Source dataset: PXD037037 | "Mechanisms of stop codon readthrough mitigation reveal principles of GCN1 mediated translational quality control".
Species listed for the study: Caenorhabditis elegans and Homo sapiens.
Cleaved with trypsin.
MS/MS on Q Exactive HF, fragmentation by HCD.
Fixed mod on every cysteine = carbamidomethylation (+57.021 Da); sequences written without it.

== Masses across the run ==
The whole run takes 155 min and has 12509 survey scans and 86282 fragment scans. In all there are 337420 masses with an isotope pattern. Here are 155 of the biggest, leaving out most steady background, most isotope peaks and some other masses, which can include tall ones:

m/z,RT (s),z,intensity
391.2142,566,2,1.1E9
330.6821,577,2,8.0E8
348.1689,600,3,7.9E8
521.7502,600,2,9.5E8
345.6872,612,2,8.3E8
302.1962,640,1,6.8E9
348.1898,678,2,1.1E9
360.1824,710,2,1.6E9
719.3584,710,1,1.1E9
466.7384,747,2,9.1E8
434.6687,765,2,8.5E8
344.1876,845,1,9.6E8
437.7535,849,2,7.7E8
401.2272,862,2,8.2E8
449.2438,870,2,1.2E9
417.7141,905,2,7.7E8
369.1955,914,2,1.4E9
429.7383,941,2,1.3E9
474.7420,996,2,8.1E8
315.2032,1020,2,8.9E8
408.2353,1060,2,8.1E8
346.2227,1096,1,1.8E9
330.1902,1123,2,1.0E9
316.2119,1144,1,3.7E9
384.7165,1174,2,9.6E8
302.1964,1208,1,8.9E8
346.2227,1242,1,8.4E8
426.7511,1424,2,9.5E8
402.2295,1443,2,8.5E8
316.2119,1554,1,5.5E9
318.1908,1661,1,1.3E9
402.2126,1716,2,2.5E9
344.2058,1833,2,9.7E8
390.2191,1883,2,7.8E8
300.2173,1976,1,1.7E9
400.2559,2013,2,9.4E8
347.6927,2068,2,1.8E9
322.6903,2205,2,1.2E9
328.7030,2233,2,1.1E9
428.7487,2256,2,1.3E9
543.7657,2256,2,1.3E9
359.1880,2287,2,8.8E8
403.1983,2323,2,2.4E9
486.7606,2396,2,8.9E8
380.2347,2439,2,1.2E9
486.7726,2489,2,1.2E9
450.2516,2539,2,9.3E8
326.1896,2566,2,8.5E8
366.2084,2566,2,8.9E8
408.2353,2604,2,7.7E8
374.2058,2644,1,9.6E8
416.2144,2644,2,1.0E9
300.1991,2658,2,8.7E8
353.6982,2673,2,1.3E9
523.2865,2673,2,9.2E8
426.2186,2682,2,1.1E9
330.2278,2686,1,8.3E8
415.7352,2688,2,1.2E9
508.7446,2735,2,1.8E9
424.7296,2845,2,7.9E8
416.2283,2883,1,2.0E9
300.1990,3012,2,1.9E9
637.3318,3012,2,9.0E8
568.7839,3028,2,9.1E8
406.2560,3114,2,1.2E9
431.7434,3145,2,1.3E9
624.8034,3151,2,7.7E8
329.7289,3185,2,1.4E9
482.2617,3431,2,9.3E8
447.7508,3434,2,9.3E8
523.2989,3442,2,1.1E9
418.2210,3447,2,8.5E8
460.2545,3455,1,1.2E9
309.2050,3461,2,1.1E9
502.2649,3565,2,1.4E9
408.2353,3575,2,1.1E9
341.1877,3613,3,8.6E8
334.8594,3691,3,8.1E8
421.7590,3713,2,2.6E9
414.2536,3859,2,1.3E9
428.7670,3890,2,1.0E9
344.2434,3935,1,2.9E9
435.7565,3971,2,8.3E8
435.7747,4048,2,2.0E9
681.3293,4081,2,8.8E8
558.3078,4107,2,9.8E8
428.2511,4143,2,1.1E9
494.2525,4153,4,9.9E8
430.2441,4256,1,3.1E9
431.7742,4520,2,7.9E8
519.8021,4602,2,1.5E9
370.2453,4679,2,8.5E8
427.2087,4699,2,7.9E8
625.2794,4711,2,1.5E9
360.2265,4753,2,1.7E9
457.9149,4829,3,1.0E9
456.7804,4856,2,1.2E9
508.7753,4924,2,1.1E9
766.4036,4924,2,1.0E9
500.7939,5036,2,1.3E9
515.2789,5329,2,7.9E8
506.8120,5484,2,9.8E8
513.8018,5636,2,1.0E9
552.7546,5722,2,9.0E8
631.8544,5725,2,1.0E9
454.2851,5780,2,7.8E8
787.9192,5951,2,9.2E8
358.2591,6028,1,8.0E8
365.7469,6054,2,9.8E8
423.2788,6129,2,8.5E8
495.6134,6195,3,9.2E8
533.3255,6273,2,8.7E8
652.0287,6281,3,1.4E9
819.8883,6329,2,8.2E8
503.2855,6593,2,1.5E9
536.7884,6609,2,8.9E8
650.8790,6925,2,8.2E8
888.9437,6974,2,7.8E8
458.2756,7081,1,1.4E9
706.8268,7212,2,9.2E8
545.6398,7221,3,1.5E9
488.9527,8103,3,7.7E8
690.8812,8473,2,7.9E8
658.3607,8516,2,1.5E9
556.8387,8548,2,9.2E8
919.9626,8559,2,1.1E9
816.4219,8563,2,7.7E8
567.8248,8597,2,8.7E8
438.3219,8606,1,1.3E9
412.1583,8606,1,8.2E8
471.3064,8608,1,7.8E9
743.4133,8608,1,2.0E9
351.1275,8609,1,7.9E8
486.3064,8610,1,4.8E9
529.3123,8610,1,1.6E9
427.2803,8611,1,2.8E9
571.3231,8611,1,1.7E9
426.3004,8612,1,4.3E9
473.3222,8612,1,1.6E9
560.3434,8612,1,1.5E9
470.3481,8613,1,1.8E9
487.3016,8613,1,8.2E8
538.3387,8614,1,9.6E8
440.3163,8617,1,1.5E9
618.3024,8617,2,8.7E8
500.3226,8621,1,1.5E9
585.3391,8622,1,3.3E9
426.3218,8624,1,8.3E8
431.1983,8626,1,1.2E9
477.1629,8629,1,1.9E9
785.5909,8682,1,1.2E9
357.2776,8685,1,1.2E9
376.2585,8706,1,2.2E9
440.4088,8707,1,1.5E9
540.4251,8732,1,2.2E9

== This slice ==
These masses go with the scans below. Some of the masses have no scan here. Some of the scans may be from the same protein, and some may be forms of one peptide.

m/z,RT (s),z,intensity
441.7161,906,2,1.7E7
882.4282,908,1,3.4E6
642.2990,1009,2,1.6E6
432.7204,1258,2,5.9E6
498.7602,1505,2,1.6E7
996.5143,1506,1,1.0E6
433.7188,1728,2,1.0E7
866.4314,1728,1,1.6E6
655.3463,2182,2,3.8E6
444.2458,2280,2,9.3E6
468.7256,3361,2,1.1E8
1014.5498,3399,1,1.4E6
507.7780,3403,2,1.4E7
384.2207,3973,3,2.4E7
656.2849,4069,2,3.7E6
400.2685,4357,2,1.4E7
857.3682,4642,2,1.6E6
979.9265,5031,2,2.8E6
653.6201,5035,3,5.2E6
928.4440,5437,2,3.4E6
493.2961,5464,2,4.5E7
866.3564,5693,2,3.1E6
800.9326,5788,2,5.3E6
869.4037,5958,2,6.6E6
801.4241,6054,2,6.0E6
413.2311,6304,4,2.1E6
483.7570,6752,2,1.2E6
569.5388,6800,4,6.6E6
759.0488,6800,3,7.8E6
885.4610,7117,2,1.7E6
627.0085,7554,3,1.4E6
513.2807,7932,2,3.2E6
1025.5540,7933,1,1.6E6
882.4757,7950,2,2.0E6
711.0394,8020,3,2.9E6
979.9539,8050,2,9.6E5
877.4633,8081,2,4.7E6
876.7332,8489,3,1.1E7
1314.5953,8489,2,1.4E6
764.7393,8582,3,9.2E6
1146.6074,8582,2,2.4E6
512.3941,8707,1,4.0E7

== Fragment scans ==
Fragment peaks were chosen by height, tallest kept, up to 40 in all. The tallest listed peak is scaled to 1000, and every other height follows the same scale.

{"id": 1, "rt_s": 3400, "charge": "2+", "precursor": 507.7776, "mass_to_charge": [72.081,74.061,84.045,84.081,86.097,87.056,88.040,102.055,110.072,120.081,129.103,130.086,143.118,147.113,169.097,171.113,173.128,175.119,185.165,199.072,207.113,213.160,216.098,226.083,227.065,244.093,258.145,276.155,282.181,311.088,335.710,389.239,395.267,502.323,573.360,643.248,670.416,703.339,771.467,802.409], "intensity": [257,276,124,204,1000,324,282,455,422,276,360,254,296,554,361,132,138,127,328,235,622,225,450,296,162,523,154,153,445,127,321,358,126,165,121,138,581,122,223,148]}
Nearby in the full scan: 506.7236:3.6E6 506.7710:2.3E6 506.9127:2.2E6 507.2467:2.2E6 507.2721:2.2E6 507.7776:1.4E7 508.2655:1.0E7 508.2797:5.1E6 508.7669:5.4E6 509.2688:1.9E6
ID: NETPAILEK, 99%
Source protein: Cullin-associated NEDD8-dissociated protein 1 (cand-1, G5ED41)
Ions assigned: y1 = 147.113 | y2 = 276.155 | y3 = 389.239 | y4 = 502.323 | y5 = 573.360 | y6 = 670.416 | y6++ = 335.710 | y7 = 771.467 | b2 = 244.093 | y1-H2O = 129.103 | y1-NH3 = 130.086 | y2-H2O = 258.145 | b2-H2O = 226.083 | b2-NH3 = 227.065 | a1 = 87.056 | a2 = 216.098 | internal-PA = 169.097 | internal-PAI = 282.181 | internal-PAIL = 395.267 | imm T = 74.061 | imm E-H2O = 84.045 | imm K-NH3 = 84.081 | imm L/I = 86.097 | imm E = 102.055

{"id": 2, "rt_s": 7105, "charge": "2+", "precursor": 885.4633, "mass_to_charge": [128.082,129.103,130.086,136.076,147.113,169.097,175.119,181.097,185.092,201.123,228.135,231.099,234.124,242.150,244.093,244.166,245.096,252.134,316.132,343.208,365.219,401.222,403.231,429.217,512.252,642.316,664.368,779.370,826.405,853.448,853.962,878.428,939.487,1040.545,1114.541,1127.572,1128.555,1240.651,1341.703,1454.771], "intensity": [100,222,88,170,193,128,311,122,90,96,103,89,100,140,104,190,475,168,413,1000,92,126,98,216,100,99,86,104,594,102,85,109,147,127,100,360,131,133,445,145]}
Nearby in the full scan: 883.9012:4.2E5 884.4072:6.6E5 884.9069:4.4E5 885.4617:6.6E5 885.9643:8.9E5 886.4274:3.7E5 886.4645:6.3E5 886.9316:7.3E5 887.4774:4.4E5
ID: M[+15.9949]PAITLSTLPSPSDPAR, 99%
Source protein: Nicalin (nra-2, A5JYX8)
Ions assigned: y1 = 175.119 | y3 = 343.208 | y6 = 642.316 | y8 = 826.405 | y9 = 939.487 | y10 = 1040.545 | y11 = 1127.572 | y12 = 1240.651 | y13 = 1341.703 | y14 = 1454.771 | b2 = 245.096 | b3 = 316.132 | b4 = 429.217 | b2-CH4SO = 181.097 | b3-CH4SO = 252.134 | b4-CH4SO = 365.219 | b5-H2O = 512.252 | a4 = 401.222 | internal-PA = 169.097 | internal-PS = 185.092 | internal-LS = 201.123

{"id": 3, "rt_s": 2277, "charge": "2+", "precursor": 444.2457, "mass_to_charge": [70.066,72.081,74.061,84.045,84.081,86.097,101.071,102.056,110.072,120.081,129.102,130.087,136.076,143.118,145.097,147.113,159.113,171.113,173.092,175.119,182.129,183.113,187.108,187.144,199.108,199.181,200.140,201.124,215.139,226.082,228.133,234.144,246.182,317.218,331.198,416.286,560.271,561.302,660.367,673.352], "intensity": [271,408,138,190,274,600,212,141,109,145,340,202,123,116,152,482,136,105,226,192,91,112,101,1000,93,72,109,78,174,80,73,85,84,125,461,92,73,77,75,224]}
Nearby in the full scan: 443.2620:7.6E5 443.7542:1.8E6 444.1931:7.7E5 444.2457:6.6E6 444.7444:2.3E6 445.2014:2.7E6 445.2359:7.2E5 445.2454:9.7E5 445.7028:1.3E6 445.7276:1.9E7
ID: TLLNDPSK, 99%
Source protein: Probable replication factor C subunit 5 (F44B9.8, P34429)
Ions assigned: y1 = 147.113 | y2 = 234.144 | y3 = 331.198 | y5 = 560.271 | y6 = 673.352 | b2 = 215.139 | y1-H2O = 129.102 | y1-NH3 = 130.087 | a1 = 74.061 | a2 = 187.144 | internal-LN-CO = 200.140 | internal-LN = 228.133 | imm P = 70.066 | imm K-NH3 = 84.081 | imm L/I = 86.097

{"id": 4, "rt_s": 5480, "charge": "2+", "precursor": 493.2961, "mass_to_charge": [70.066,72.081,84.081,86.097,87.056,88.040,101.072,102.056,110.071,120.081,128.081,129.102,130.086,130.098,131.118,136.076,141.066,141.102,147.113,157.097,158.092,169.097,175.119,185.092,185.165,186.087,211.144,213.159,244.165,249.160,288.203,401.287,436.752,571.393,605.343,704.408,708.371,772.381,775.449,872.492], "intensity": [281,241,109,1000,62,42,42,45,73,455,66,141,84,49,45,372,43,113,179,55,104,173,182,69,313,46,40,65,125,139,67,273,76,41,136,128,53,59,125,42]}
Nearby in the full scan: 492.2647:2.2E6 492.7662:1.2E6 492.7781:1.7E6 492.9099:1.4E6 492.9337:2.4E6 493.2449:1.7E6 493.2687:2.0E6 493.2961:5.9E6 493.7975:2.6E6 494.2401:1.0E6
ID: IPAVGPYIR, 99%
Source protein: Ectopic P granules protein 3 (epg-3, Q9XWU8)
Ions assigned: y1 = 175.119 | y2 = 288.203 | y5 = 605.343 | y6 = 704.408 | y7 = 775.449 | y8 = 872.492 | y8++ = 436.752 | b2 = 211.144 | y1-NH3 = 158.092 | internal-VG-CO = 129.102 | internal-PA-CO = 141.102 | internal-VG = 157.097 | internal-PA = 169.097 | imm P = 70.066 | imm V = 72.081 | imm L/I = 86.097 | imm Y = 136.076

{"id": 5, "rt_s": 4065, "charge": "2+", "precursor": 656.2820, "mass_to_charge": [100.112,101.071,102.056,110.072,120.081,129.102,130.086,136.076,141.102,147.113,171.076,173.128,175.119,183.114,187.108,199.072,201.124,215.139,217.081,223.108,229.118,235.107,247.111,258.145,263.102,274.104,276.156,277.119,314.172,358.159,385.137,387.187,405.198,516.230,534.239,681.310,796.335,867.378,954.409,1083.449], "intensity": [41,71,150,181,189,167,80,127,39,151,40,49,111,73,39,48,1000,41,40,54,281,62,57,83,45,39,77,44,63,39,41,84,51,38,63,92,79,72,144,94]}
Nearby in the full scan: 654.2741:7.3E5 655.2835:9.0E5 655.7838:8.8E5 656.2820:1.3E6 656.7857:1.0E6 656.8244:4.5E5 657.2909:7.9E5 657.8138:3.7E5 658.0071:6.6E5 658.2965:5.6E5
ID: DLESADFEEEK, 99%
Source protein: NUP160 middle TPR domain-containing protein (npp-6, Q8T8M4)
Ions assigned: y1 = 147.113 | y2 = 276.156 | y3 = 405.198 | y4 = 534.239 | y5 = 681.310 | y6 = 796.335 | y7 = 867.378 | y8 = 954.409 | y9 = 1083.449 | b2 = 229.118 | b3 = 358.159 | b5 = 516.230 | y1-H2O = 129.102 | y1-NH3 = 130.086 | y2-H2O = 258.145 | y3-H2O = 387.187 | a2 = 201.124 | internal-ES-H2O = 199.072 | internal-ES = 217.081 | internal-DF-CO = 235.107 | internal-DF = 263.102 | internal-SAD = 274.104 | internal-FE = 277.119 | imm E = 102.056 | imm F = 120.081

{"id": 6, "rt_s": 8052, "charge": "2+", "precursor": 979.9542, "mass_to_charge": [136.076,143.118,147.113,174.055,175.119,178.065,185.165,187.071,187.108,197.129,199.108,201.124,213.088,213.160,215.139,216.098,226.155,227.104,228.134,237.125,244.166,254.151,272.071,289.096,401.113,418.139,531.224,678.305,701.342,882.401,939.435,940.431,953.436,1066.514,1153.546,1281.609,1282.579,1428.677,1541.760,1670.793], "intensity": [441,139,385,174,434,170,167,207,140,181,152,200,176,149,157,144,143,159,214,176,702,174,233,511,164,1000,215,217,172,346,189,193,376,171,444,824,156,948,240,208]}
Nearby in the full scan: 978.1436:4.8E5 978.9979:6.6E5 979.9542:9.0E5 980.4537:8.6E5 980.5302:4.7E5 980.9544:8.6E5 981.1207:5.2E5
ID: CQEIFGASIAGFGEETSR, 99%
Source protein: Mitochondrial import inner membrane translocase subunit Tim21 (CELE_F56B3.11, Q9TXR7)
Ions assigned: y1 = 175.119 | y8 = 882.401 | y9 = 953.436 | y10 = 1066.514 | y11 = 1153.546 | y14 = 1428.677 | y15 = 1541.760 | y16 = 1670.793 | b2 = 289.096 | b3 = 418.139 | b4 = 531.224 | b12 = 1281.609 | b2-NH3 = 272.071 | b3-NH3 = 401.113 | internal-GE = 187.071 | internal-SI = 201.124 | internal-GAS = 216.098

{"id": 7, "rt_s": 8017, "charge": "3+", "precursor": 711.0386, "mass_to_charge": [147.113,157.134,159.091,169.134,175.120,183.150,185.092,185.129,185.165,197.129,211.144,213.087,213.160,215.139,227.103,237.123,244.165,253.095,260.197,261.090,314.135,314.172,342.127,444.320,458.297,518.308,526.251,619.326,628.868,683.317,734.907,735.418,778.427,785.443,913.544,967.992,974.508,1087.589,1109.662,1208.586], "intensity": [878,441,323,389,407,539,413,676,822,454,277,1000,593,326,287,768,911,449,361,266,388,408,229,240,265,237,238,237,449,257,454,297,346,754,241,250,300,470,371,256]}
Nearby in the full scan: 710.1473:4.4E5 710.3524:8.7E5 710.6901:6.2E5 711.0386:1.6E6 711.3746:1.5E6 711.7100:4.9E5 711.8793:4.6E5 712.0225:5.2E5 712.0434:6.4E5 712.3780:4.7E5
ID: VPDTYSPDFPVKPEDLAIK, 99%
Source protein: Cullin-associated NEDD8-dissociated protein 1 (cand-1, G5ED41)
Ions assigned: y1 = 147.113 | y2 = 260.197 | y4 = 444.320 | y7 = 785.443 | y8 = 913.544 | y10 = 1109.662 | y11++ = 628.868 | y13++ = 734.907 | y14++ = 778.427 | y17++ = 967.992 | b2 = 197.129 | a2 = 169.134 | internal-PDT = 314.135 | internal-PEDLA = 526.251

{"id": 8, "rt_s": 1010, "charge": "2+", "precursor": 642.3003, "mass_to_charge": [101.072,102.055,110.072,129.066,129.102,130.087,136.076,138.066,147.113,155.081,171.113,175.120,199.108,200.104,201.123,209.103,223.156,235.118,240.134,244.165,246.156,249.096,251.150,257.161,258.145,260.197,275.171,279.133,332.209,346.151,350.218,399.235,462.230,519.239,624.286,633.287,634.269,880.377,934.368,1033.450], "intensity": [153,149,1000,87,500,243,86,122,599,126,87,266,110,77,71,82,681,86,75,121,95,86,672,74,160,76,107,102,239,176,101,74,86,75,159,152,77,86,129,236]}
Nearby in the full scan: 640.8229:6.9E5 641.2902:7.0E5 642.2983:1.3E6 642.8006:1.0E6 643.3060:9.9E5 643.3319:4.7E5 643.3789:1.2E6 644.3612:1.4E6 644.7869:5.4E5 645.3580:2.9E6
ID: HLVNADDDEQK, 99%
Source protein: Uncharacterized protein C56G2.3 (C56G2.3, Q09287)
Ions assigned: y1 = 147.113 | y2 = 275.171 | y4 = 519.239 | y5 = 634.269 | y8 = 934.368 | y9 = 1033.450 | b2 = 251.150 | b3 = 350.218 | b8 = 880.377 | y1-H2O = 129.102 | y1-NH3 = 130.087 | y2-H2O = 257.161 | y2-NH3 = 258.145 | b3-H2O = 332.209 | a2 = 223.156 | precursor-H2O++ = 633.287 | imm Q = 101.072 | imm E = 102.055 | imm H = 110.072

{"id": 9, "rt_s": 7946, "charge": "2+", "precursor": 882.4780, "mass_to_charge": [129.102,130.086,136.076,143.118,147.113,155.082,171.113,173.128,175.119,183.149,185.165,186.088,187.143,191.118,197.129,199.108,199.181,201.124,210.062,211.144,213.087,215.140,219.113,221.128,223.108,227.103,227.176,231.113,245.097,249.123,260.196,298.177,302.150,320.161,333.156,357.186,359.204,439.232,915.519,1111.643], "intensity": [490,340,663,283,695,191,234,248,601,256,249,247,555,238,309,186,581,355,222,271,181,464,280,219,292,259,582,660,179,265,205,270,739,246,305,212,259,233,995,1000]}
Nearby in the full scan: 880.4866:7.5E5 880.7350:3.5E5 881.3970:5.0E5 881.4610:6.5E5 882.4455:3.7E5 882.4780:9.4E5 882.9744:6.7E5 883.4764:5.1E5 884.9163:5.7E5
ID: FTAFGQPVPLSTEQIK as its M+1 isotope, 90%
Source protein: NADH:flavin oxidoreductase/NADH oxidase N-terminal domain-containing protein (CELE_F17A9.4, O16214)
Ions assigned: y1 = 147.113 | y2 = 260.196 | y8 = 915.519 | y10 = 1111.643 | b2 = 249.123 | b3 = 320.161 | y1-H2O = 129.102 | y1-NH3 = 130.086 | b2-H2O = 231.113 | b3-H2O = 302.150 | a2 = 221.128 | internal-PLS = 298.177 | internal-FGQ = 333.156

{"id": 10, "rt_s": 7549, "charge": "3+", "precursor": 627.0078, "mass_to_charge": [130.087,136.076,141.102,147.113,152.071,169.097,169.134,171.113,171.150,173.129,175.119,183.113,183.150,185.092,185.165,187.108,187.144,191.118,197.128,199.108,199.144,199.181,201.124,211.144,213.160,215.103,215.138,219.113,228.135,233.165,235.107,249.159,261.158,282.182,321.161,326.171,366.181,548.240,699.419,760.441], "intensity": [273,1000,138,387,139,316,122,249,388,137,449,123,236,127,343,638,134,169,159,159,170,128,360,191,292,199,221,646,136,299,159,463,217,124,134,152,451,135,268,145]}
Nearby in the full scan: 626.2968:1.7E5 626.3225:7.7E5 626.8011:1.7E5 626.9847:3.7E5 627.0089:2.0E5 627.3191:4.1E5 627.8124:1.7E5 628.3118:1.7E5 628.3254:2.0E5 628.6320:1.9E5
ID: unknown

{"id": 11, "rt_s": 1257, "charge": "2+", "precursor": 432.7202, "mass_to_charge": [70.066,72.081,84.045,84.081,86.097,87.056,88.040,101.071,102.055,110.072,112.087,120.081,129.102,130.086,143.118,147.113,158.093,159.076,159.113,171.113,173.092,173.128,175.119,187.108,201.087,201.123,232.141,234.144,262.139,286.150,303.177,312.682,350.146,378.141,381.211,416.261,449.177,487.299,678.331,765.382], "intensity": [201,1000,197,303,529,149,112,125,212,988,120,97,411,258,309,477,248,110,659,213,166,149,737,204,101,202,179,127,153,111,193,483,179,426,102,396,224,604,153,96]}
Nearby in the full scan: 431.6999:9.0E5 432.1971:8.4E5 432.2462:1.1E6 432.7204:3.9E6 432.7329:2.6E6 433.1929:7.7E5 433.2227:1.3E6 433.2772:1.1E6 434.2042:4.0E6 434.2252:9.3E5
ID: [-17.0265]-QEHALQR, 99%
Source protein: Mitochondrial import inner membrane translocase subunit Tim21 (CELE_F56B3.11, Q9TXR7)
Ions assigned: y1 = 175.119 | y2 = 303.177 | y3 = 416.261 | y4 = 487.299 | y5++ = 312.682 | b3 = 378.141 | b4 = 449.177 | y1-NH3 = 158.093 | y2-NH3 = 286.150 | a1 = 84.045 | a3 = 350.146 | imm L/I = 86.097 | imm Q = 101.071 | imm E = 102.055 | imm H = 110.072 | imm R-NH3 = 112.087

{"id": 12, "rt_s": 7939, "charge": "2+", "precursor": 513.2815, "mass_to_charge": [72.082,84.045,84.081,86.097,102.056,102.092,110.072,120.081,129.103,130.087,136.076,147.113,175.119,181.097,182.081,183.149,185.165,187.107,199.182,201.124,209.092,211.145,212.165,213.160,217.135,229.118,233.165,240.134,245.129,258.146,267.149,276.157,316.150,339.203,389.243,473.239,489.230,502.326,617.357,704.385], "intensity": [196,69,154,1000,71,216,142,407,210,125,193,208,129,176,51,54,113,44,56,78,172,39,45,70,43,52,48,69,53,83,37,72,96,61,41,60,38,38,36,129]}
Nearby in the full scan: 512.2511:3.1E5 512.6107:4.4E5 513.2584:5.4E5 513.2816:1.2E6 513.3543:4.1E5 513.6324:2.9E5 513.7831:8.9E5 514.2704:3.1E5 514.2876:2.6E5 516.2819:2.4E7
ID: [-17.0265]-QPISDLLEK, 99%
Source protein: Ectopic P granules protein 3 (epg-3, Q9XWU8)
Ions assigned: y1 = 147.113 | y2 = 276.157 | y3 = 389.243 | y4 = 502.326 | y5 = 617.357 | y6 = 704.385 | b2 = 209.092 | y1-H2O = 129.103 | y1-NH3 = 130.087 | y2-H2O = 258.146 | a1 = 84.045 | a2 = 181.097 | internal-PI-CO = 183.149 | internal-IS = 201.124 | internal-PI = 211.145 | internal-DL = 229.118 | internal-ISD = 316.150 | imm K-NH3 = 84.081 | imm L/I = 86.097 | imm E = 102.056

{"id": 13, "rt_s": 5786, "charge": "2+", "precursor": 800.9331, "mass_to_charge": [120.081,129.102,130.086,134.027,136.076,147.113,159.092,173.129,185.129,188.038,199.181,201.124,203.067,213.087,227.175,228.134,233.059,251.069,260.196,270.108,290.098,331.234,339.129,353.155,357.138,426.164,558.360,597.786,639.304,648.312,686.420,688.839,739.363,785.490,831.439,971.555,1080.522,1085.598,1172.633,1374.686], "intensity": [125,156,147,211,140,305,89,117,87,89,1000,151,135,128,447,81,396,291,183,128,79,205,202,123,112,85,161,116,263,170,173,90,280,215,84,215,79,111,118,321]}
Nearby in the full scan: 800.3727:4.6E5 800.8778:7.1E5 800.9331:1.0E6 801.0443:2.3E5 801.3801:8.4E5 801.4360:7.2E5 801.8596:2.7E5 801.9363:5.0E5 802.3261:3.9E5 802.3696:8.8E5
ID: LLSDSNGEVQNLAIK, 99%
Source protein: Cullin-associated NEDD8-dissociated protein 1 (cand-1, G5ED41)
Ions assigned: y1 = 147.113 | y2 = 260.196 | y3 = 331.234 | y5 = 558.360 | y6 = 686.420 | y7 = 785.490 | y9 = 971.555 | y10 = 1085.598 | y11 = 1172.633 | y13 = 1374.686 | b2 = 227.175 | y1-H2O = 129.102 | y1-NH3 = 130.086 | a2 = 199.181 | internal-LS-CO = 173.129 | internal-LA = 185.129 | internal-LS = 201.124 | internal-SD = 203.067 | internal-VQ = 228.134 | internal-SDS = 290.098

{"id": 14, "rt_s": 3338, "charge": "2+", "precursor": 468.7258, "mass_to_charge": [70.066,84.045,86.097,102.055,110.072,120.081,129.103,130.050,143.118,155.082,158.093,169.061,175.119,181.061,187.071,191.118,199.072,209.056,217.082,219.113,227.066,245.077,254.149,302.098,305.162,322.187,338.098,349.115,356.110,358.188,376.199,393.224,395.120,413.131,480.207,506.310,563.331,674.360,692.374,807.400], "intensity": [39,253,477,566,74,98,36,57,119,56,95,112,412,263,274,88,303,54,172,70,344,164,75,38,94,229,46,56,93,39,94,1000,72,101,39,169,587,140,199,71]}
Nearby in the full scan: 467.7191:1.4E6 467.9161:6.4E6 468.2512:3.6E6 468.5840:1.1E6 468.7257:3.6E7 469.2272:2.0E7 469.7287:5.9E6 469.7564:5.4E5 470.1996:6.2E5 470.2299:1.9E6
ID: EDEGIAFR, 99%
Source protein: Peroxiredoxin prdx-2 (prdx-2, A0A0K3AUJ9)
Ions assigned: y1 = 175.119 | y2 = 322.187 | y3 = 393.224 | y4 = 506.310 | y5 = 563.331 | y6 = 692.374 | y7 = 807.400 | b2 = 245.077 | y1-NH3 = 158.093 | y2-NH3 = 305.162 | y3-NH3 = 376.199 | y6-H2O = 674.360 | b2-H2O = 227.066 | b3-H2O = 356.110 | b4-H2O = 413.131 | a1 = 102.055 | a2 = 217.082 | internal-EG-H2O = 169.061 | internal-EG = 187.071 | internal-AF-CO = 191.118 | internal-AF = 219.113 | internal-DEG = 302.098 | imm E-H2O = 84.045 | imm L/I = 86.097 | imm F = 120.081

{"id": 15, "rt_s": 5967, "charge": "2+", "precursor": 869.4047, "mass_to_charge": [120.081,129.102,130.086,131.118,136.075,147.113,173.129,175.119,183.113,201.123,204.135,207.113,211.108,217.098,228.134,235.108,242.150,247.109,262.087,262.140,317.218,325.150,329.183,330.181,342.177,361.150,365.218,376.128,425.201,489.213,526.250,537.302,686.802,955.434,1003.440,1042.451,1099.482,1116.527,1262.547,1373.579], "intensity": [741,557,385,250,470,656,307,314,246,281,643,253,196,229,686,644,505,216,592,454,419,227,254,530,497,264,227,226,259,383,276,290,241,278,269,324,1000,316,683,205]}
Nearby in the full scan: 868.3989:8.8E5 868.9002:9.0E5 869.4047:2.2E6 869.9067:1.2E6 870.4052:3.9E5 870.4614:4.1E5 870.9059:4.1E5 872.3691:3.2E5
ID: FSIQYGSGSCNGYLGK, 99%
Source protein: Aspartic protease 1 (asp-1, G5EEI4)
Ions assigned: y1 = 147.113 | y2 = 204.135 | y3 = 317.218 | y5 = 537.302 | y9 = 955.434 | y11 = 1099.482 | y12 = 1262.547 | b2 = 235.108 | y1-H2O = 129.102 | y1-NH3 = 130.086 | y13-NH3 = 1373.579 | y13-H2O++ = 686.802 | b2-H2O = 217.098 | b3-H2O = 330.181 | a2 = 207.113 | internal-SI-CO = 173.129 | internal-SI-H2O = 183.113 | internal-SI = 201.123 | internal-IQ = 242.150 | internal-SIQ = 329.183 | imm F = 120.081 | imm Y = 136.075

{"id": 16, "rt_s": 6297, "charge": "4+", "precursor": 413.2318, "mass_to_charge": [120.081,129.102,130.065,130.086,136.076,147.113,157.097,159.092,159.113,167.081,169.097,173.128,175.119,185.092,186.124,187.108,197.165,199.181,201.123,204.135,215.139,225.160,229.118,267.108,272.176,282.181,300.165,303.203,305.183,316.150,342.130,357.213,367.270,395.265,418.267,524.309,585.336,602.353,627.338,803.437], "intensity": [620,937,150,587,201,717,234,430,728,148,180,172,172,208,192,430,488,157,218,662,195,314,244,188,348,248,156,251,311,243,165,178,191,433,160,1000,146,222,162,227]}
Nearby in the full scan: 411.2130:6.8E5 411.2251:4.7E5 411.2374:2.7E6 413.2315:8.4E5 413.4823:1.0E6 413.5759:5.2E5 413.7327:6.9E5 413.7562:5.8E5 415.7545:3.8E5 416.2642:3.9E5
ID: IPSVEIAHTFHLGTK, 90%
Source protein: Probable proline--tRNA ligase, mitochondrial (pars-2, O45869)
Ions assigned: y1 = 147.113 | y3 = 305.183 | y4 = 418.267 | y7 = 803.437 | y11++ = 627.338 | y1-H2O = 129.102 | y1-NH3 = 130.086 | y4-NH3++ = 201.123 | internal-SVE = 316.150 | imm F = 120.081

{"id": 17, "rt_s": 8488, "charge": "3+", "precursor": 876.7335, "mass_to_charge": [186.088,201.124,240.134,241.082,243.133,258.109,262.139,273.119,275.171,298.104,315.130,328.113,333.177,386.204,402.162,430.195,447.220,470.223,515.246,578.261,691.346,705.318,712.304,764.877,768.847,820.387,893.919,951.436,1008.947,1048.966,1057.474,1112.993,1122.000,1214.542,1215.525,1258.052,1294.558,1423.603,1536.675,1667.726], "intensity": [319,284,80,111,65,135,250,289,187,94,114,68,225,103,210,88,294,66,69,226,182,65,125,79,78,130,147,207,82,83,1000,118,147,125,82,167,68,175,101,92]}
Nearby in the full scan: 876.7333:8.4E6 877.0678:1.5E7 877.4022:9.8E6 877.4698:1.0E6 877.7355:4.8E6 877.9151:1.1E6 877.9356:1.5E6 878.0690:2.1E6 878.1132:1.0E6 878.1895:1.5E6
ID: ISGQEPDDEEYREFLELMNADK, 99%
Source protein: Ectopic P granules protein 3 (epg-3, Q9XWU8)
Ions assigned: y2 = 262.139 | y3 = 333.177 | y4 = 447.220 | y5 = 578.261 | y6 = 691.346 | y7 = 820.387 | y12++ = 764.877 | y14++ = 893.919 | y15++ = 951.436 | y16++ = 1008.947 | y17++ = 1057.474 | y18++ = 1122.000 | y20++ = 1214.542 | y21++ = 1258.052 | b2 = 201.124 | b4 = 386.204 | b5 = 515.246 | y4-NH3 = 430.195 | y17-NH3++ = 1048.966 | y18-H2O++ = 1112.993 | b3-H2O = 240.134 | internal-GQ = 186.088 | internal-LE = 243.133 | internal-QE = 258.109 | internal-SGQ = 273.119 | internal-GQE = 315.130 | internal-PDD = 328.113 | internal-SGQE = 402.162

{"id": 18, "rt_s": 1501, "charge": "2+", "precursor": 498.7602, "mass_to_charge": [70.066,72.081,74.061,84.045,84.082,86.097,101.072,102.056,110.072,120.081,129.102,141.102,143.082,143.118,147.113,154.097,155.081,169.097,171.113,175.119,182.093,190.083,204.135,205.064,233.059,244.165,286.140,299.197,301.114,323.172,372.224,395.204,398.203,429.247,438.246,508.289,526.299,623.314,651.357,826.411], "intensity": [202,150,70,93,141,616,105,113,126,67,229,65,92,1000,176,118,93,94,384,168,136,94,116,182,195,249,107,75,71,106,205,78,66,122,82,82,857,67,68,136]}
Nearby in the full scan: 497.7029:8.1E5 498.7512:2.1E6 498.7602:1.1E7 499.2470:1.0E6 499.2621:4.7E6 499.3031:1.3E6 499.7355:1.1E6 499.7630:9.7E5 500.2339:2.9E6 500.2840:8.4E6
ID: GLDGQPGPAGK, 99%
Source protein: Putative cuticle collagen 80 (col-80, Q09456)
Ions assigned: y1 = 147.113 | y2 = 204.135 | y4 = 372.224 | y5 = 429.247 | y6 = 526.299 | y9 = 826.411 | b2 = 171.113 | b3 = 286.140 | y1-H2O = 129.102 | a2 = 143.118 | internal-PA-CO = 141.102 | internal-PG = 155.081 | internal-PA = 169.097 | internal-DGQ = 301.114 | internal-PGPA = 323.172 | imm P = 70.066 | imm Q-NH3 = 84.045 | imm K-NH3 = 84.082 | imm L/I = 86.097 | imm Q = 101.072

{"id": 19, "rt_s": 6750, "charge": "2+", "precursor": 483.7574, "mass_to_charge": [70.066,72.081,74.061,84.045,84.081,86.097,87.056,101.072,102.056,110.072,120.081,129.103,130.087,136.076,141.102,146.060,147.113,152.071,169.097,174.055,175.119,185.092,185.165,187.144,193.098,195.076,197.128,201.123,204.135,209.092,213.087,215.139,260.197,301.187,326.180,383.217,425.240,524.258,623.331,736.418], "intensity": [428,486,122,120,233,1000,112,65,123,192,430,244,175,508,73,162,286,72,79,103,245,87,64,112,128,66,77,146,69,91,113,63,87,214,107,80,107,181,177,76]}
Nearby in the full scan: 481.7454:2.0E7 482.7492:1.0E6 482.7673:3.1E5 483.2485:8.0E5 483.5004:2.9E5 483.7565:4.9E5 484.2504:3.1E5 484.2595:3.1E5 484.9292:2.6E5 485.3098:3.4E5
ID: ETIVFW[+15.9949]R, 75%
Source protein: Ectopic P granules protein 3 (epg-3, Q9XWU8), if the peptide is right
Ions assigned: y1 = 175.119 | y3 = 524.258 | y4 = 623.331 | y5 = 736.418 | b2-H2O = 213.087 | b4-H2O = 425.240 | a1 = 102.056 | internal-TI-CO = 187.144 | internal-TI-H2O = 197.128 | internal-TI = 215.139 | imm V = 72.081 | imm T = 74.061 | imm E-H2O = 84.045 | imm L/I = 86.097 | imm F = 120.081

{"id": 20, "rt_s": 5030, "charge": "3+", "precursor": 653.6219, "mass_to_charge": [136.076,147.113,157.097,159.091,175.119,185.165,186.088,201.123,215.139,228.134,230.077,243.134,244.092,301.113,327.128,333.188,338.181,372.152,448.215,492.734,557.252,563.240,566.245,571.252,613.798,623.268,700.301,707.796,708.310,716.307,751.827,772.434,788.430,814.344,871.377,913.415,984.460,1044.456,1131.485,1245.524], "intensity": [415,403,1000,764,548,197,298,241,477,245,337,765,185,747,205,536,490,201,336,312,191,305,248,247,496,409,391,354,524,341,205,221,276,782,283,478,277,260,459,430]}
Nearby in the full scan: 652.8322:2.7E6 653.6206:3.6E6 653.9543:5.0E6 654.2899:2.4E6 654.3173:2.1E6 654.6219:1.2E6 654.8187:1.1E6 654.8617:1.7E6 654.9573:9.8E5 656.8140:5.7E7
ID: GVANDAWNSMVNHDDSAR, 99%
Source protein: Putative cuticle collagen 80 (col-80, Q09456)
Ions assigned: y1 = 175.119 | y3 = 333.188 | y4 = 448.215 | y5 = 563.240 | y6 = 700.301 | y7 = 814.344 | y8 = 913.415 | y9 = 1044.456 | y10 = 1131.485 | y10++ = 566.245 | y11 = 1245.524 | y11++ = 623.268 | y12++ = 716.307 | y13++ = 751.827 | b2 = 157.097 | b3 = 228.134 | y12-NH3++ = 707.796 | internal-AN = 186.088 | internal-ND = 230.077 | internal-AND = 301.113 | internal-ANDA = 372.152 | imm W = 159.091

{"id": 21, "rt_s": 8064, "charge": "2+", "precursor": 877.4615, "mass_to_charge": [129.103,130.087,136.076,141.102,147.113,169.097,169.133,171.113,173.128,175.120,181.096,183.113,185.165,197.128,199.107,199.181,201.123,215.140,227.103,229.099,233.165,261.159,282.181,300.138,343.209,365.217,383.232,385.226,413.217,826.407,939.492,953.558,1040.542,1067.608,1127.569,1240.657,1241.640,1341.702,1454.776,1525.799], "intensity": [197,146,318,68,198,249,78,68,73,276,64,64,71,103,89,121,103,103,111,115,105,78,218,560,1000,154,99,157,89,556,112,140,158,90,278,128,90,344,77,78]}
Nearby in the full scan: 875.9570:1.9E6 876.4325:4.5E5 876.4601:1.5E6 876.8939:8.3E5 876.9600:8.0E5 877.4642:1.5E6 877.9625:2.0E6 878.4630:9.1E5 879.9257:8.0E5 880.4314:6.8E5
Against scan 2, the neutral mass is about 16.00 Da lighter. Shared peaks include that scan's y3, y8, y9, y10, y11, y12, y13 and y14. Shifted by that mass: that scan's b2 to 229.099, b4 to 413.217.
ID: MPAITLSTLPSPSDPAR, 99%
Source protein: Nicalin (nra-2, A5JYX8)
Ions assigned: y1 = 175.120 | y3 = 343.209 | y8 = 826.407 | y9 = 939.492 | y10 = 1040.542 | y11 = 1127.569 | y12 = 1240.657 | y13 = 1341.702 | y14 = 1454.776 | y15 = 1525.799 | b2 = 229.099 | b3 = 300.138 | b4 = 413.217 | a4 = 385.226 | internal-PA-CO = 141.102 | internal-PA = 169.097 | internal-LS-CO = 173.128 | internal-LS-H2O = 183.113 | internal-IT-H2O = 197.128 | internal-LS = 201.123 | internal-IT = 215.140 | internal-PAI = 282.181 | internal-PAIT = 383.232

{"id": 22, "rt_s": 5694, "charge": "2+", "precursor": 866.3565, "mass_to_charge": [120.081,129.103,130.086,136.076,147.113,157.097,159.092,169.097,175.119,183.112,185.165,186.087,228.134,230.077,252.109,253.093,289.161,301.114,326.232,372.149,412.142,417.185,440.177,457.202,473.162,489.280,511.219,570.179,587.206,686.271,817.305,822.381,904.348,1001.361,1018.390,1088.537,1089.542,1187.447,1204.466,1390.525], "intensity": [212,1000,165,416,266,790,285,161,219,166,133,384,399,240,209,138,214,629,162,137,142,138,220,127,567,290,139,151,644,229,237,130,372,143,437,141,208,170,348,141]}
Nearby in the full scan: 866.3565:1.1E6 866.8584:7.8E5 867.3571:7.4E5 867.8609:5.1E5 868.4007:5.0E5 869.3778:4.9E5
Relative to scan 20, the neutral mass is about 227.15 Da lighter. Shared peaks include that scan's b2 and b3. Shifted by that mass: scan 20's y6 to 473.162 (y4 here), y7 to 587.206 (y5 here), y8 to 686.271 (y6 here), y9 to 817.305 (y7 here), y10 to 904.348 (y8 here).
ID: GVANDAWNSMVNHDDS, 99%
Source protein: Putative cuticle collagen 80 (col-80, Q09456)
Ions assigned: y4 = 473.162 | y5 = 587.206 | y6 = 686.271 | y7 = 817.305 | y8 = 904.348 | y9 = 1018.390 | y10 = 1204.466 | y12 = 1390.525 | b2 = 157.097 | b3 = 228.134 | b5 = 457.202 | y5-NH3 = 570.179 | y9-NH3 = 1001.361 | y10-NH3 = 1187.447 | b5-NH3 = 440.177 | b6-NH3 = 511.219 | a2 = 129.103 | internal-AN = 186.087 | internal-ND = 230.077 | internal-NH = 252.109 | internal-HD = 253.093 | internal-AND = 301.114 | internal-ANDA = 372.149 | imm W = 159.092

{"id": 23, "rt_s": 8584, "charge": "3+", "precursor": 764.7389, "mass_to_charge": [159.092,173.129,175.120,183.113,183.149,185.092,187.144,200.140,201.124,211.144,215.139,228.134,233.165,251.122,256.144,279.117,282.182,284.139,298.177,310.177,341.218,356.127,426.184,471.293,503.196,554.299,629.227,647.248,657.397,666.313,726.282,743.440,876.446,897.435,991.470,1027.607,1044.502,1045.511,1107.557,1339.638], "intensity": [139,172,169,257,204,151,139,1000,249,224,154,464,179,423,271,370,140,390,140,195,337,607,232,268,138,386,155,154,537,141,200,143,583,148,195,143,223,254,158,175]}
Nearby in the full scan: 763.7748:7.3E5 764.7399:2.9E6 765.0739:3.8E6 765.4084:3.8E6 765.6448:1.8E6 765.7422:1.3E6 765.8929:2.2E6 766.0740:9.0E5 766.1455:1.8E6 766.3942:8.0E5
ID: NLLSPLTTIMTHSISEPFYK, 90%
Source protein: Cullin-associated NEDD8-dissociated protein 1 (cand-1, G5ED41)
Ions assigned: y2 = 310.177 | y4 = 554.299 | y9 = 1107.557 | y11 = 1339.638 | b2 = 228.134 | b3 = 341.218 | y5-NH3 = 666.313 | a2 = 200.140 | internal-LSP = 298.177

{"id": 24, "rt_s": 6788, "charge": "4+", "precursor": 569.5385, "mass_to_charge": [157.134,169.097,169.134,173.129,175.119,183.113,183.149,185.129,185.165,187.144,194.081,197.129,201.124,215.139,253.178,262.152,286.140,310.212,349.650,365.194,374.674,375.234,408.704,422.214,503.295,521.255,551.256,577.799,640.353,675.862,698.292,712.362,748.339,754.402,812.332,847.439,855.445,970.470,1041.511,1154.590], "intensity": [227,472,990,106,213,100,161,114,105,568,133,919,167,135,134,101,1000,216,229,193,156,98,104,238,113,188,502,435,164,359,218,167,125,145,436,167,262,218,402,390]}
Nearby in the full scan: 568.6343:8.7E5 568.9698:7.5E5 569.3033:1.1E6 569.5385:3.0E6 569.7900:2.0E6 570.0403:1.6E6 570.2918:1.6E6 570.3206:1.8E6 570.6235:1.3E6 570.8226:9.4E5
ID: HGGLGEM[+15.9949]NIPVLADTNHQISR, 99%
Source protein: Peroxiredoxin prdx-2 (prdx-2, A0A0K3AUJ9)
Ions assigned: y1 = 175.119 | y2 = 262.152 | y3 = 375.234 | y4 = 503.295 | y5 = 640.353 | y6 = 754.402 | y7 = 855.445 | y8 = 970.470 | y9 = 1041.511 | y9++ = 521.255 | y10 = 1154.590 | y10++ = 577.799 | y12++ = 675.862 | b4 = 365.194 | b5 = 422.214 | b6 = 551.256 | b7 = 698.292 | b7++ = 349.650 | b8 = 812.332 | b8-CH4SO = 748.339 | internal-LA-CO = 157.134 | internal-PV-CO = 169.134 | internal-IS-CO = 173.129 | internal-IS-H2O = 183.113 | internal-LA = 185.129 | internal-PV = 197.129 | internal-IS = 201.124 | internal-IPV = 310.212

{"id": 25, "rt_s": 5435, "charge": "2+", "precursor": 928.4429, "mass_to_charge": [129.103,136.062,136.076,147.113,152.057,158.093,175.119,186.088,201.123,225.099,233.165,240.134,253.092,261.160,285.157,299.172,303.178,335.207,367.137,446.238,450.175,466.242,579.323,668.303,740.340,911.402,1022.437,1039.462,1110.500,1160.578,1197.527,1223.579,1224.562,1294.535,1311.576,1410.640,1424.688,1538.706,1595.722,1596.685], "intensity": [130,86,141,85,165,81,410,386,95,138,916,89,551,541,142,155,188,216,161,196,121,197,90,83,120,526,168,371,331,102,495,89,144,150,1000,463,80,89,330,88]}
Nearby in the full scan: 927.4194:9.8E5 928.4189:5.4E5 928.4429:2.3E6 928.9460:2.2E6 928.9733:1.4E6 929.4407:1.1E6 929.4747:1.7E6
ID: FIGQVNSAQGN[+0.9840]CLYQR, 90%
Source protein: CUB domain-containing protein (CELE_H34I24.2, O76672)
Ions assigned: y1 = 175.119 | y2 = 303.178 | y3 = 466.242 | y4 = 579.323 | y7 = 911.402 | y8 = 1039.462 | y9 = 1110.500 | y10 = 1197.527 | y11 = 1311.576 | y12 = 1410.640 | y13 = 1538.706 | y14 = 1595.722 | b2 = 261.160 | b4 = 446.238 | y1-NH3 = 158.093 | y8-NH3 = 1022.437 | y11-NH3 = 1294.535 | a2 = 233.165 | internal-GQ = 186.088 | internal-GQV = 285.157 | internal-IGQ = 299.172 | imm Y = 136.076

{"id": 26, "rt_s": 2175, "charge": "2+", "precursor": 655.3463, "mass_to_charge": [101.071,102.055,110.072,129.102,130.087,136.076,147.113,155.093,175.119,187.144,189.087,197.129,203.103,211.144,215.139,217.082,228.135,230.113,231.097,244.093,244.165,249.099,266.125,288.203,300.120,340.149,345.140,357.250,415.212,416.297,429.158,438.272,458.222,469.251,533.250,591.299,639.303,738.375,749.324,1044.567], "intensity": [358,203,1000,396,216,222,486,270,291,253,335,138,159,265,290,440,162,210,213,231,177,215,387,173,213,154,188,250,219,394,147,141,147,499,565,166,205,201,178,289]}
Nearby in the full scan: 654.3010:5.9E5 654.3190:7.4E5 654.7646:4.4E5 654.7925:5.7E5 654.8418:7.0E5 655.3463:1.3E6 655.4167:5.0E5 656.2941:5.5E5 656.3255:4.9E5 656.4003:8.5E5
ID: HQVDEGLDLRK, 90%
Source protein: Cullin-associated NEDD8-dissociated protein 1 (cand-1, G5ED41)
Ions assigned: y1 = 147.113 | y3 = 416.297 | y9 = 1044.567 | b2 = 266.125 | y1-H2O = 129.102 | y1-NH3 = 130.087 | b2-NH3 = 249.099 | imm Q = 101.071 | imm E = 102.055 | imm H = 110.072

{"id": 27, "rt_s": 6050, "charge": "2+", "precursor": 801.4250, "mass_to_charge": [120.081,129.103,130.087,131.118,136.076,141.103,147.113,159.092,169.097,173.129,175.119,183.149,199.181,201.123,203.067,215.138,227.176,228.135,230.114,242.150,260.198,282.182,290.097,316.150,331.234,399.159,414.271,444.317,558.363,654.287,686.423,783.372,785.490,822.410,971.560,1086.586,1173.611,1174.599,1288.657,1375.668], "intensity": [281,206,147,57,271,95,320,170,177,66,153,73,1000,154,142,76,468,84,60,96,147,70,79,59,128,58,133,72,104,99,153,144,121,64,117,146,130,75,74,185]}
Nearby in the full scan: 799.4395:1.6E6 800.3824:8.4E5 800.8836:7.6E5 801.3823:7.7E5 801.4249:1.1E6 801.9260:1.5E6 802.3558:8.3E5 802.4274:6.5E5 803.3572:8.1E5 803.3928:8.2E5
Relative to scan 13, the neutral mass is about 0.98 Da heavier. Shared peaks include that scan's b2, y1, y2, y3, y5, y6, y7 and y9. Shifted by that mass: scan 13's y10 to 1086.586, y11 to 1173.611, y13 to 1375.668.
ID: LLSDSN[+0.9840]GEVQNLAIK, 99%
Source protein: Cullin-associated NEDD8-dissociated protein 1 (cand-1, G5ED41)
Ions assigned: y1 = 147.113 | y2 = 260.198 | y3 = 331.234 | y4 = 444.317 | y5 = 558.363 | y6 = 686.423 | y7 = 785.490 | y9 = 971.560 | y10 = 1086.586 | y11 = 1173.611 | y12 = 1288.657 | y13 = 1375.668 | b2 = 227.176 | y1-H2O = 129.103 | y1-NH3 = 130.087 | a2 = 199.181 | internal-LS-CO = 173.129 | internal-LS = 201.123 | internal-SD = 203.067 | internal-VQ = 228.135 | internal-SDS = 290.097 | internal-LSD = 316.150

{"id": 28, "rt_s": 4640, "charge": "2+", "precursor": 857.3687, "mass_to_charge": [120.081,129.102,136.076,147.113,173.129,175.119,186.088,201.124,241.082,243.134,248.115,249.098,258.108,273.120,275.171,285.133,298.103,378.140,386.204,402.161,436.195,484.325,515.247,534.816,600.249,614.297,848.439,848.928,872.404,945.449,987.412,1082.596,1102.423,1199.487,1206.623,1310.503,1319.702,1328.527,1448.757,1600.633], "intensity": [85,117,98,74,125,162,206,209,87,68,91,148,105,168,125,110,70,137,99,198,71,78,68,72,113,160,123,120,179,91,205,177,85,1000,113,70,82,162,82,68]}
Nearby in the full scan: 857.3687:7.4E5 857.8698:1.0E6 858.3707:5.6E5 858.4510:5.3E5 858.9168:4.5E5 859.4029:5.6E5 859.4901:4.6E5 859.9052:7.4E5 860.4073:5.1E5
Against scan 17, this peptide measures about 914.46 Da lighter. Shared peaks include scan 17's b2, b4 and b5. Moved by the same mass, divided by the ion's charge: that scan's y17++ to 600.249 (y9++ here).
ID: ISGQEPDDEEYREF, 99%
Source protein: Ectopic P granules protein 3 (epg-3, Q9XWU8)
Ions assigned: y4 = 614.297 | y7 = 987.412 | y8 = 1102.423 | y9 = 1199.487 | y9++ = 600.249 | y10 = 1328.527 | y13 = 1600.633 | b2 = 201.124 | b4 = 386.204 | b5 = 515.247 | y10-H2O = 1310.503 | a2 = 173.129 | internal-GQ = 186.088 | internal-QE = 258.108 | internal-SGQ = 273.120 | internal-SGQE = 402.161 | imm F = 120.081 | imm Y = 136.076

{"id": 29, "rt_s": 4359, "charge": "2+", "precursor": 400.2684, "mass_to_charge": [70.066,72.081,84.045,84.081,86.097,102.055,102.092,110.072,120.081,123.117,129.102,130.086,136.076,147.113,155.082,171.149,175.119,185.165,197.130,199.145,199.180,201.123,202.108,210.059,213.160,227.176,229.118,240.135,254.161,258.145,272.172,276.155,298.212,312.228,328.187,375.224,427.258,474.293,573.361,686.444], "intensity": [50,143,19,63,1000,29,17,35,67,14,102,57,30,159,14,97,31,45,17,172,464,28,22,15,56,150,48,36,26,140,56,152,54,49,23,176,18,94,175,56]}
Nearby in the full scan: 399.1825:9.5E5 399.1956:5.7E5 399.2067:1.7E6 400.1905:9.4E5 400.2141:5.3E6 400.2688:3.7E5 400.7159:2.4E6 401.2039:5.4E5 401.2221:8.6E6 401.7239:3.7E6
ID: LLVVVEK, 95%
Source protein: Cullin-associated NEDD8-dissociated protein 1 (cand-1, G5ED41)
Ions assigned: y1 = 147.113 | y2 = 276.155 | y3 = 375.224 | y4 = 474.293 | y5 = 573.361 | y6 = 686.444 | b2 = 227.176 | y1-H2O = 129.102 | y1-NH3 = 130.086 | y2-H2O = 258.145 | a2 = 199.180 | internal-VV-CO = 171.149 | internal-LV-CO = 185.165 | internal-VV = 199.145 | internal-VE-CO = 201.123 | internal-LV = 213.160 | internal-VE = 229.118 | internal-VVV = 298.212 | internal-LVV = 312.228 | internal-VVE = 328.187 | internal-VVVE = 427.258 | imm V = 72.081 | imm E-H2O = 84.045 | imm K-NH3 = 84.081 | imm L/I = 86.097 | imm E = 102.055

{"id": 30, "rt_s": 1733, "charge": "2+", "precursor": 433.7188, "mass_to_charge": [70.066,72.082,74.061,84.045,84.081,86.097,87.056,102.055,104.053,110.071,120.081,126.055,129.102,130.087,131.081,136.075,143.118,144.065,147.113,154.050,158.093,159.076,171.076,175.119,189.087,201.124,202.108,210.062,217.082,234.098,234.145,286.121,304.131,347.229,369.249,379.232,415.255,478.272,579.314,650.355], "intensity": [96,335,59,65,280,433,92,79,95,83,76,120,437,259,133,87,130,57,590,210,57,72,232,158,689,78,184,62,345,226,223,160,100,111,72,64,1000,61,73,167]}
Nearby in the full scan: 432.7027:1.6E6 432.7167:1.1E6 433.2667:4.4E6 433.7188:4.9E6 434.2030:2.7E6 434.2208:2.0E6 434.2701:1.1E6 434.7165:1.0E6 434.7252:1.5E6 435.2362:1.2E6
ID: SEATMLSK, 99%
Source protein: Nicalin (nra-2, A5JYX8)
Ions assigned: y1 = 147.113 | y2 = 234.145 | y3 = 347.229 | y4 = 478.272 | y5 = 579.314 | y6 = 650.355 | b2 = 217.082 | y1-H2O = 129.102 | y1-NH3 = 130.087 | a2 = 189.087 | internal-ATM-H2O = 286.121 | internal-ATM = 304.131 | imm T = 74.061 | imm E-H2O = 84.045 | imm K-NH3 = 84.081 | imm L/I = 86.097 | imm E = 102.055 | imm M = 104.053

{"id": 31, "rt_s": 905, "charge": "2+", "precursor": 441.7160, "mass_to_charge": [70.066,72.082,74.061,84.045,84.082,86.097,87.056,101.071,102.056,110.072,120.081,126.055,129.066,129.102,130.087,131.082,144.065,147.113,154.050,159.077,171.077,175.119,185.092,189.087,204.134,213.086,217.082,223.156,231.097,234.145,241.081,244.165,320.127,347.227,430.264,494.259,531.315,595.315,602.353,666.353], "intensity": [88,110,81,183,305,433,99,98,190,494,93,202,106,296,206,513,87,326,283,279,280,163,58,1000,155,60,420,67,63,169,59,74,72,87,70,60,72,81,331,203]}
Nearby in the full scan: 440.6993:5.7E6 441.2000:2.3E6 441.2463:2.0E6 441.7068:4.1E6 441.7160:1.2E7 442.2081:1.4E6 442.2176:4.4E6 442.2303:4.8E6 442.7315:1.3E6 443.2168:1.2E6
Compared with scan 30, this peptide measures about 15.99 Da heavier. Recurring here: scan 30's b2, y1, y2 and y3. Moved by the same mass: that scan's y4 to 494.259, y5 to 595.315, y6 to 666.353.
ID: SEATM[+15.9949]LSK, 99%
Source protein: Nicalin (nra-2, A5JYX8)
Ions assigned: y1 = 147.113 | y2 = 234.145 | y3 = 347.227 | y4 = 494.259 | y5 = 595.315 | y6 = 666.353 | b2 = 217.082 | y1-H2O = 129.102 | y1-NH3 = 130.087 | y4-CH4SO = 430.264 | y5-CH4SO = 531.315 | y6-CH4SO = 602.353 | a2 = 189.087 | internal-ATM[+15.9949] = 320.127 | imm T = 74.061 | imm E-H2O = 84.045 | imm K-NH3 = 84.082 | imm L/I = 86.097 | imm E = 102.056

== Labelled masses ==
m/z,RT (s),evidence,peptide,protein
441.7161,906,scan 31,SEATM[+15.9949]LSK,nra-2
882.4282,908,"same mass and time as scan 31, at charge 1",SEATM[+15.9949]LSK,nra-2
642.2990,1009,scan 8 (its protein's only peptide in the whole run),HLVNADDDEQK,C56G2.3 (rests on one peptide)
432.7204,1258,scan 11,[-17.0265]-QEHALQR,Mitochondrial import inner membrane translocase subunit Tim21 (Q9TXR7)
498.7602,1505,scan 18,GLDGQPGPAGK,col-80
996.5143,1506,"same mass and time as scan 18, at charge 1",GLDGQPGPAGK,col-80
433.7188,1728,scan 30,SEATMLSK,nra-2
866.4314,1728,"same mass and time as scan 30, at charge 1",SEATMLSK,nra-2
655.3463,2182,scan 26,HQVDEGLDLRK,cand-1
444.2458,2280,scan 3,TLLNDPSK,F44B9.8
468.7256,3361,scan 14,EDEGIAFR,prdx-2
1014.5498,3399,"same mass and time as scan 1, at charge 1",NETPAILEK,cand-1
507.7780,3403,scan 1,NETPAILEK,cand-1
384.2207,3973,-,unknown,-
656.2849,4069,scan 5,DLESADFEEEK,npp-6
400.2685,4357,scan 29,LLVVVEK,cand-1
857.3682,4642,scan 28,ISGQEPDDEEYREF,epg-3
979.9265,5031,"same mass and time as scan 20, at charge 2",GVANDAWNSMVNHDDSAR,col-80
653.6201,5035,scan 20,GVANDAWNSMVNHDDSAR,col-80
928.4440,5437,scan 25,FIGQVNSAQGN[+0.9840]CLYQR,CUB domain-containing protein (O76672)
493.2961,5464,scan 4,IPAVGPYIR,epg-3
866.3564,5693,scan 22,GVANDAWNSMVNHDDS,col-80
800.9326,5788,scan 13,LLSDSNGEVQNLAIK,cand-1
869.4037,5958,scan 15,FSIQYGSGSCNGYLGK,asp-1
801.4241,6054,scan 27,LLSDSN[+0.9840]GEVQNLAIK,cand-1
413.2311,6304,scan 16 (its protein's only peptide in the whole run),IPSVEIAHTFHLGTK,pars-2 (rests on one peptide)
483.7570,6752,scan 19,ETIVFW[+15.9949]R (uncertain),"epg-3, if the peptide is right"
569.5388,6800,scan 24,HGGLGEM[+15.9949]NIPVLADTNHQISR,prdx-2
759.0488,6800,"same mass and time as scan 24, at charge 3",HGGLGEM[+15.9949]NIPVLADTNHQISR,prdx-2
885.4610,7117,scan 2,M[+15.9949]PAITLSTLPSPSDPAR,nra-2
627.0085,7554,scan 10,unknown,-
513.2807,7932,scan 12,[-17.0265]-QPISDLLEK,epg-3
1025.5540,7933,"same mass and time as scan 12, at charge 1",[-17.0265]-QPISDLLEK,epg-3
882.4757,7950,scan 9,FTAFGQPVPLSTEQIK as its M+1 isotope,NADH:flavin oxidoreductase/NADH oxidase N-terminal domain-containing protein (O16214)
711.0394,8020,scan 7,VPDTYSPDFPVKPEDLAIK,cand-1
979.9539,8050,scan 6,CQEIFGASIAGFGEETSR,Mitochondrial import inner membrane translocase subunit Tim21 (Q9TXR7)
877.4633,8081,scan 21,MPAITLSTLPSPSDPAR,nra-2
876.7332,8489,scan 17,ISGQEPDDEEYREFLELMNADK,epg-3
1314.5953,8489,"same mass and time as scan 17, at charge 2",ISGQEPDDEEYREFLELMNADK,epg-3
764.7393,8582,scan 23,NLLSPLTTIMTHSISEPFYK,cand-1
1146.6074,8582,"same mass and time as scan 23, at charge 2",NLLSPLTTIMTHSISEPFYK,cand-1
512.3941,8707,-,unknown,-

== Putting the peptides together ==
- Scans 1, 7, 13, 23, 26, 27 and 29: 6 peptides of Cullin-associated NEDD8-dissociated protein 1 (cand-1, G5ED41). These scans cover residues 54-68, 545-564, 595-601, 633-641, 877-895 and 1113-1123 of its 1274 residues.
- Scans 2, 21, 30 and 31: 2 peptides of Nicalin (nra-2, A5JYX8). These scans cover residues 381-397 and 443-450 of its 563 residues.
- Scans 4, 12, 17 and 28: 4 peptides of Ectopic P granules protein 3 (epg-3, Q9XWU8). These scans cover residues 224-245 and 342-359 of its 458 residues. Scan 19 may belong here too.
- Scans 6 and 11: 2 peptides of Mitochondrial import inner membrane translocase subunit Tim21 (CELE_F56B3.11, Q9TXR7). These scans cover residues 47-53 and 128-145 of its 213 residues.
- Scans 14 and 24: 2 peptides of Peroxiredoxin prdx-2 (prdx-2, A0A0K3AUJ9). These scans cover residues 97-117 and 124-131 of its 201 residues.
- Scans 18, 20 and 22: 3 peptides of Putative cuticle collagen 80 (col-80, Q09456). These scans cover residues 47-64 and 104-114 of its 317 residues.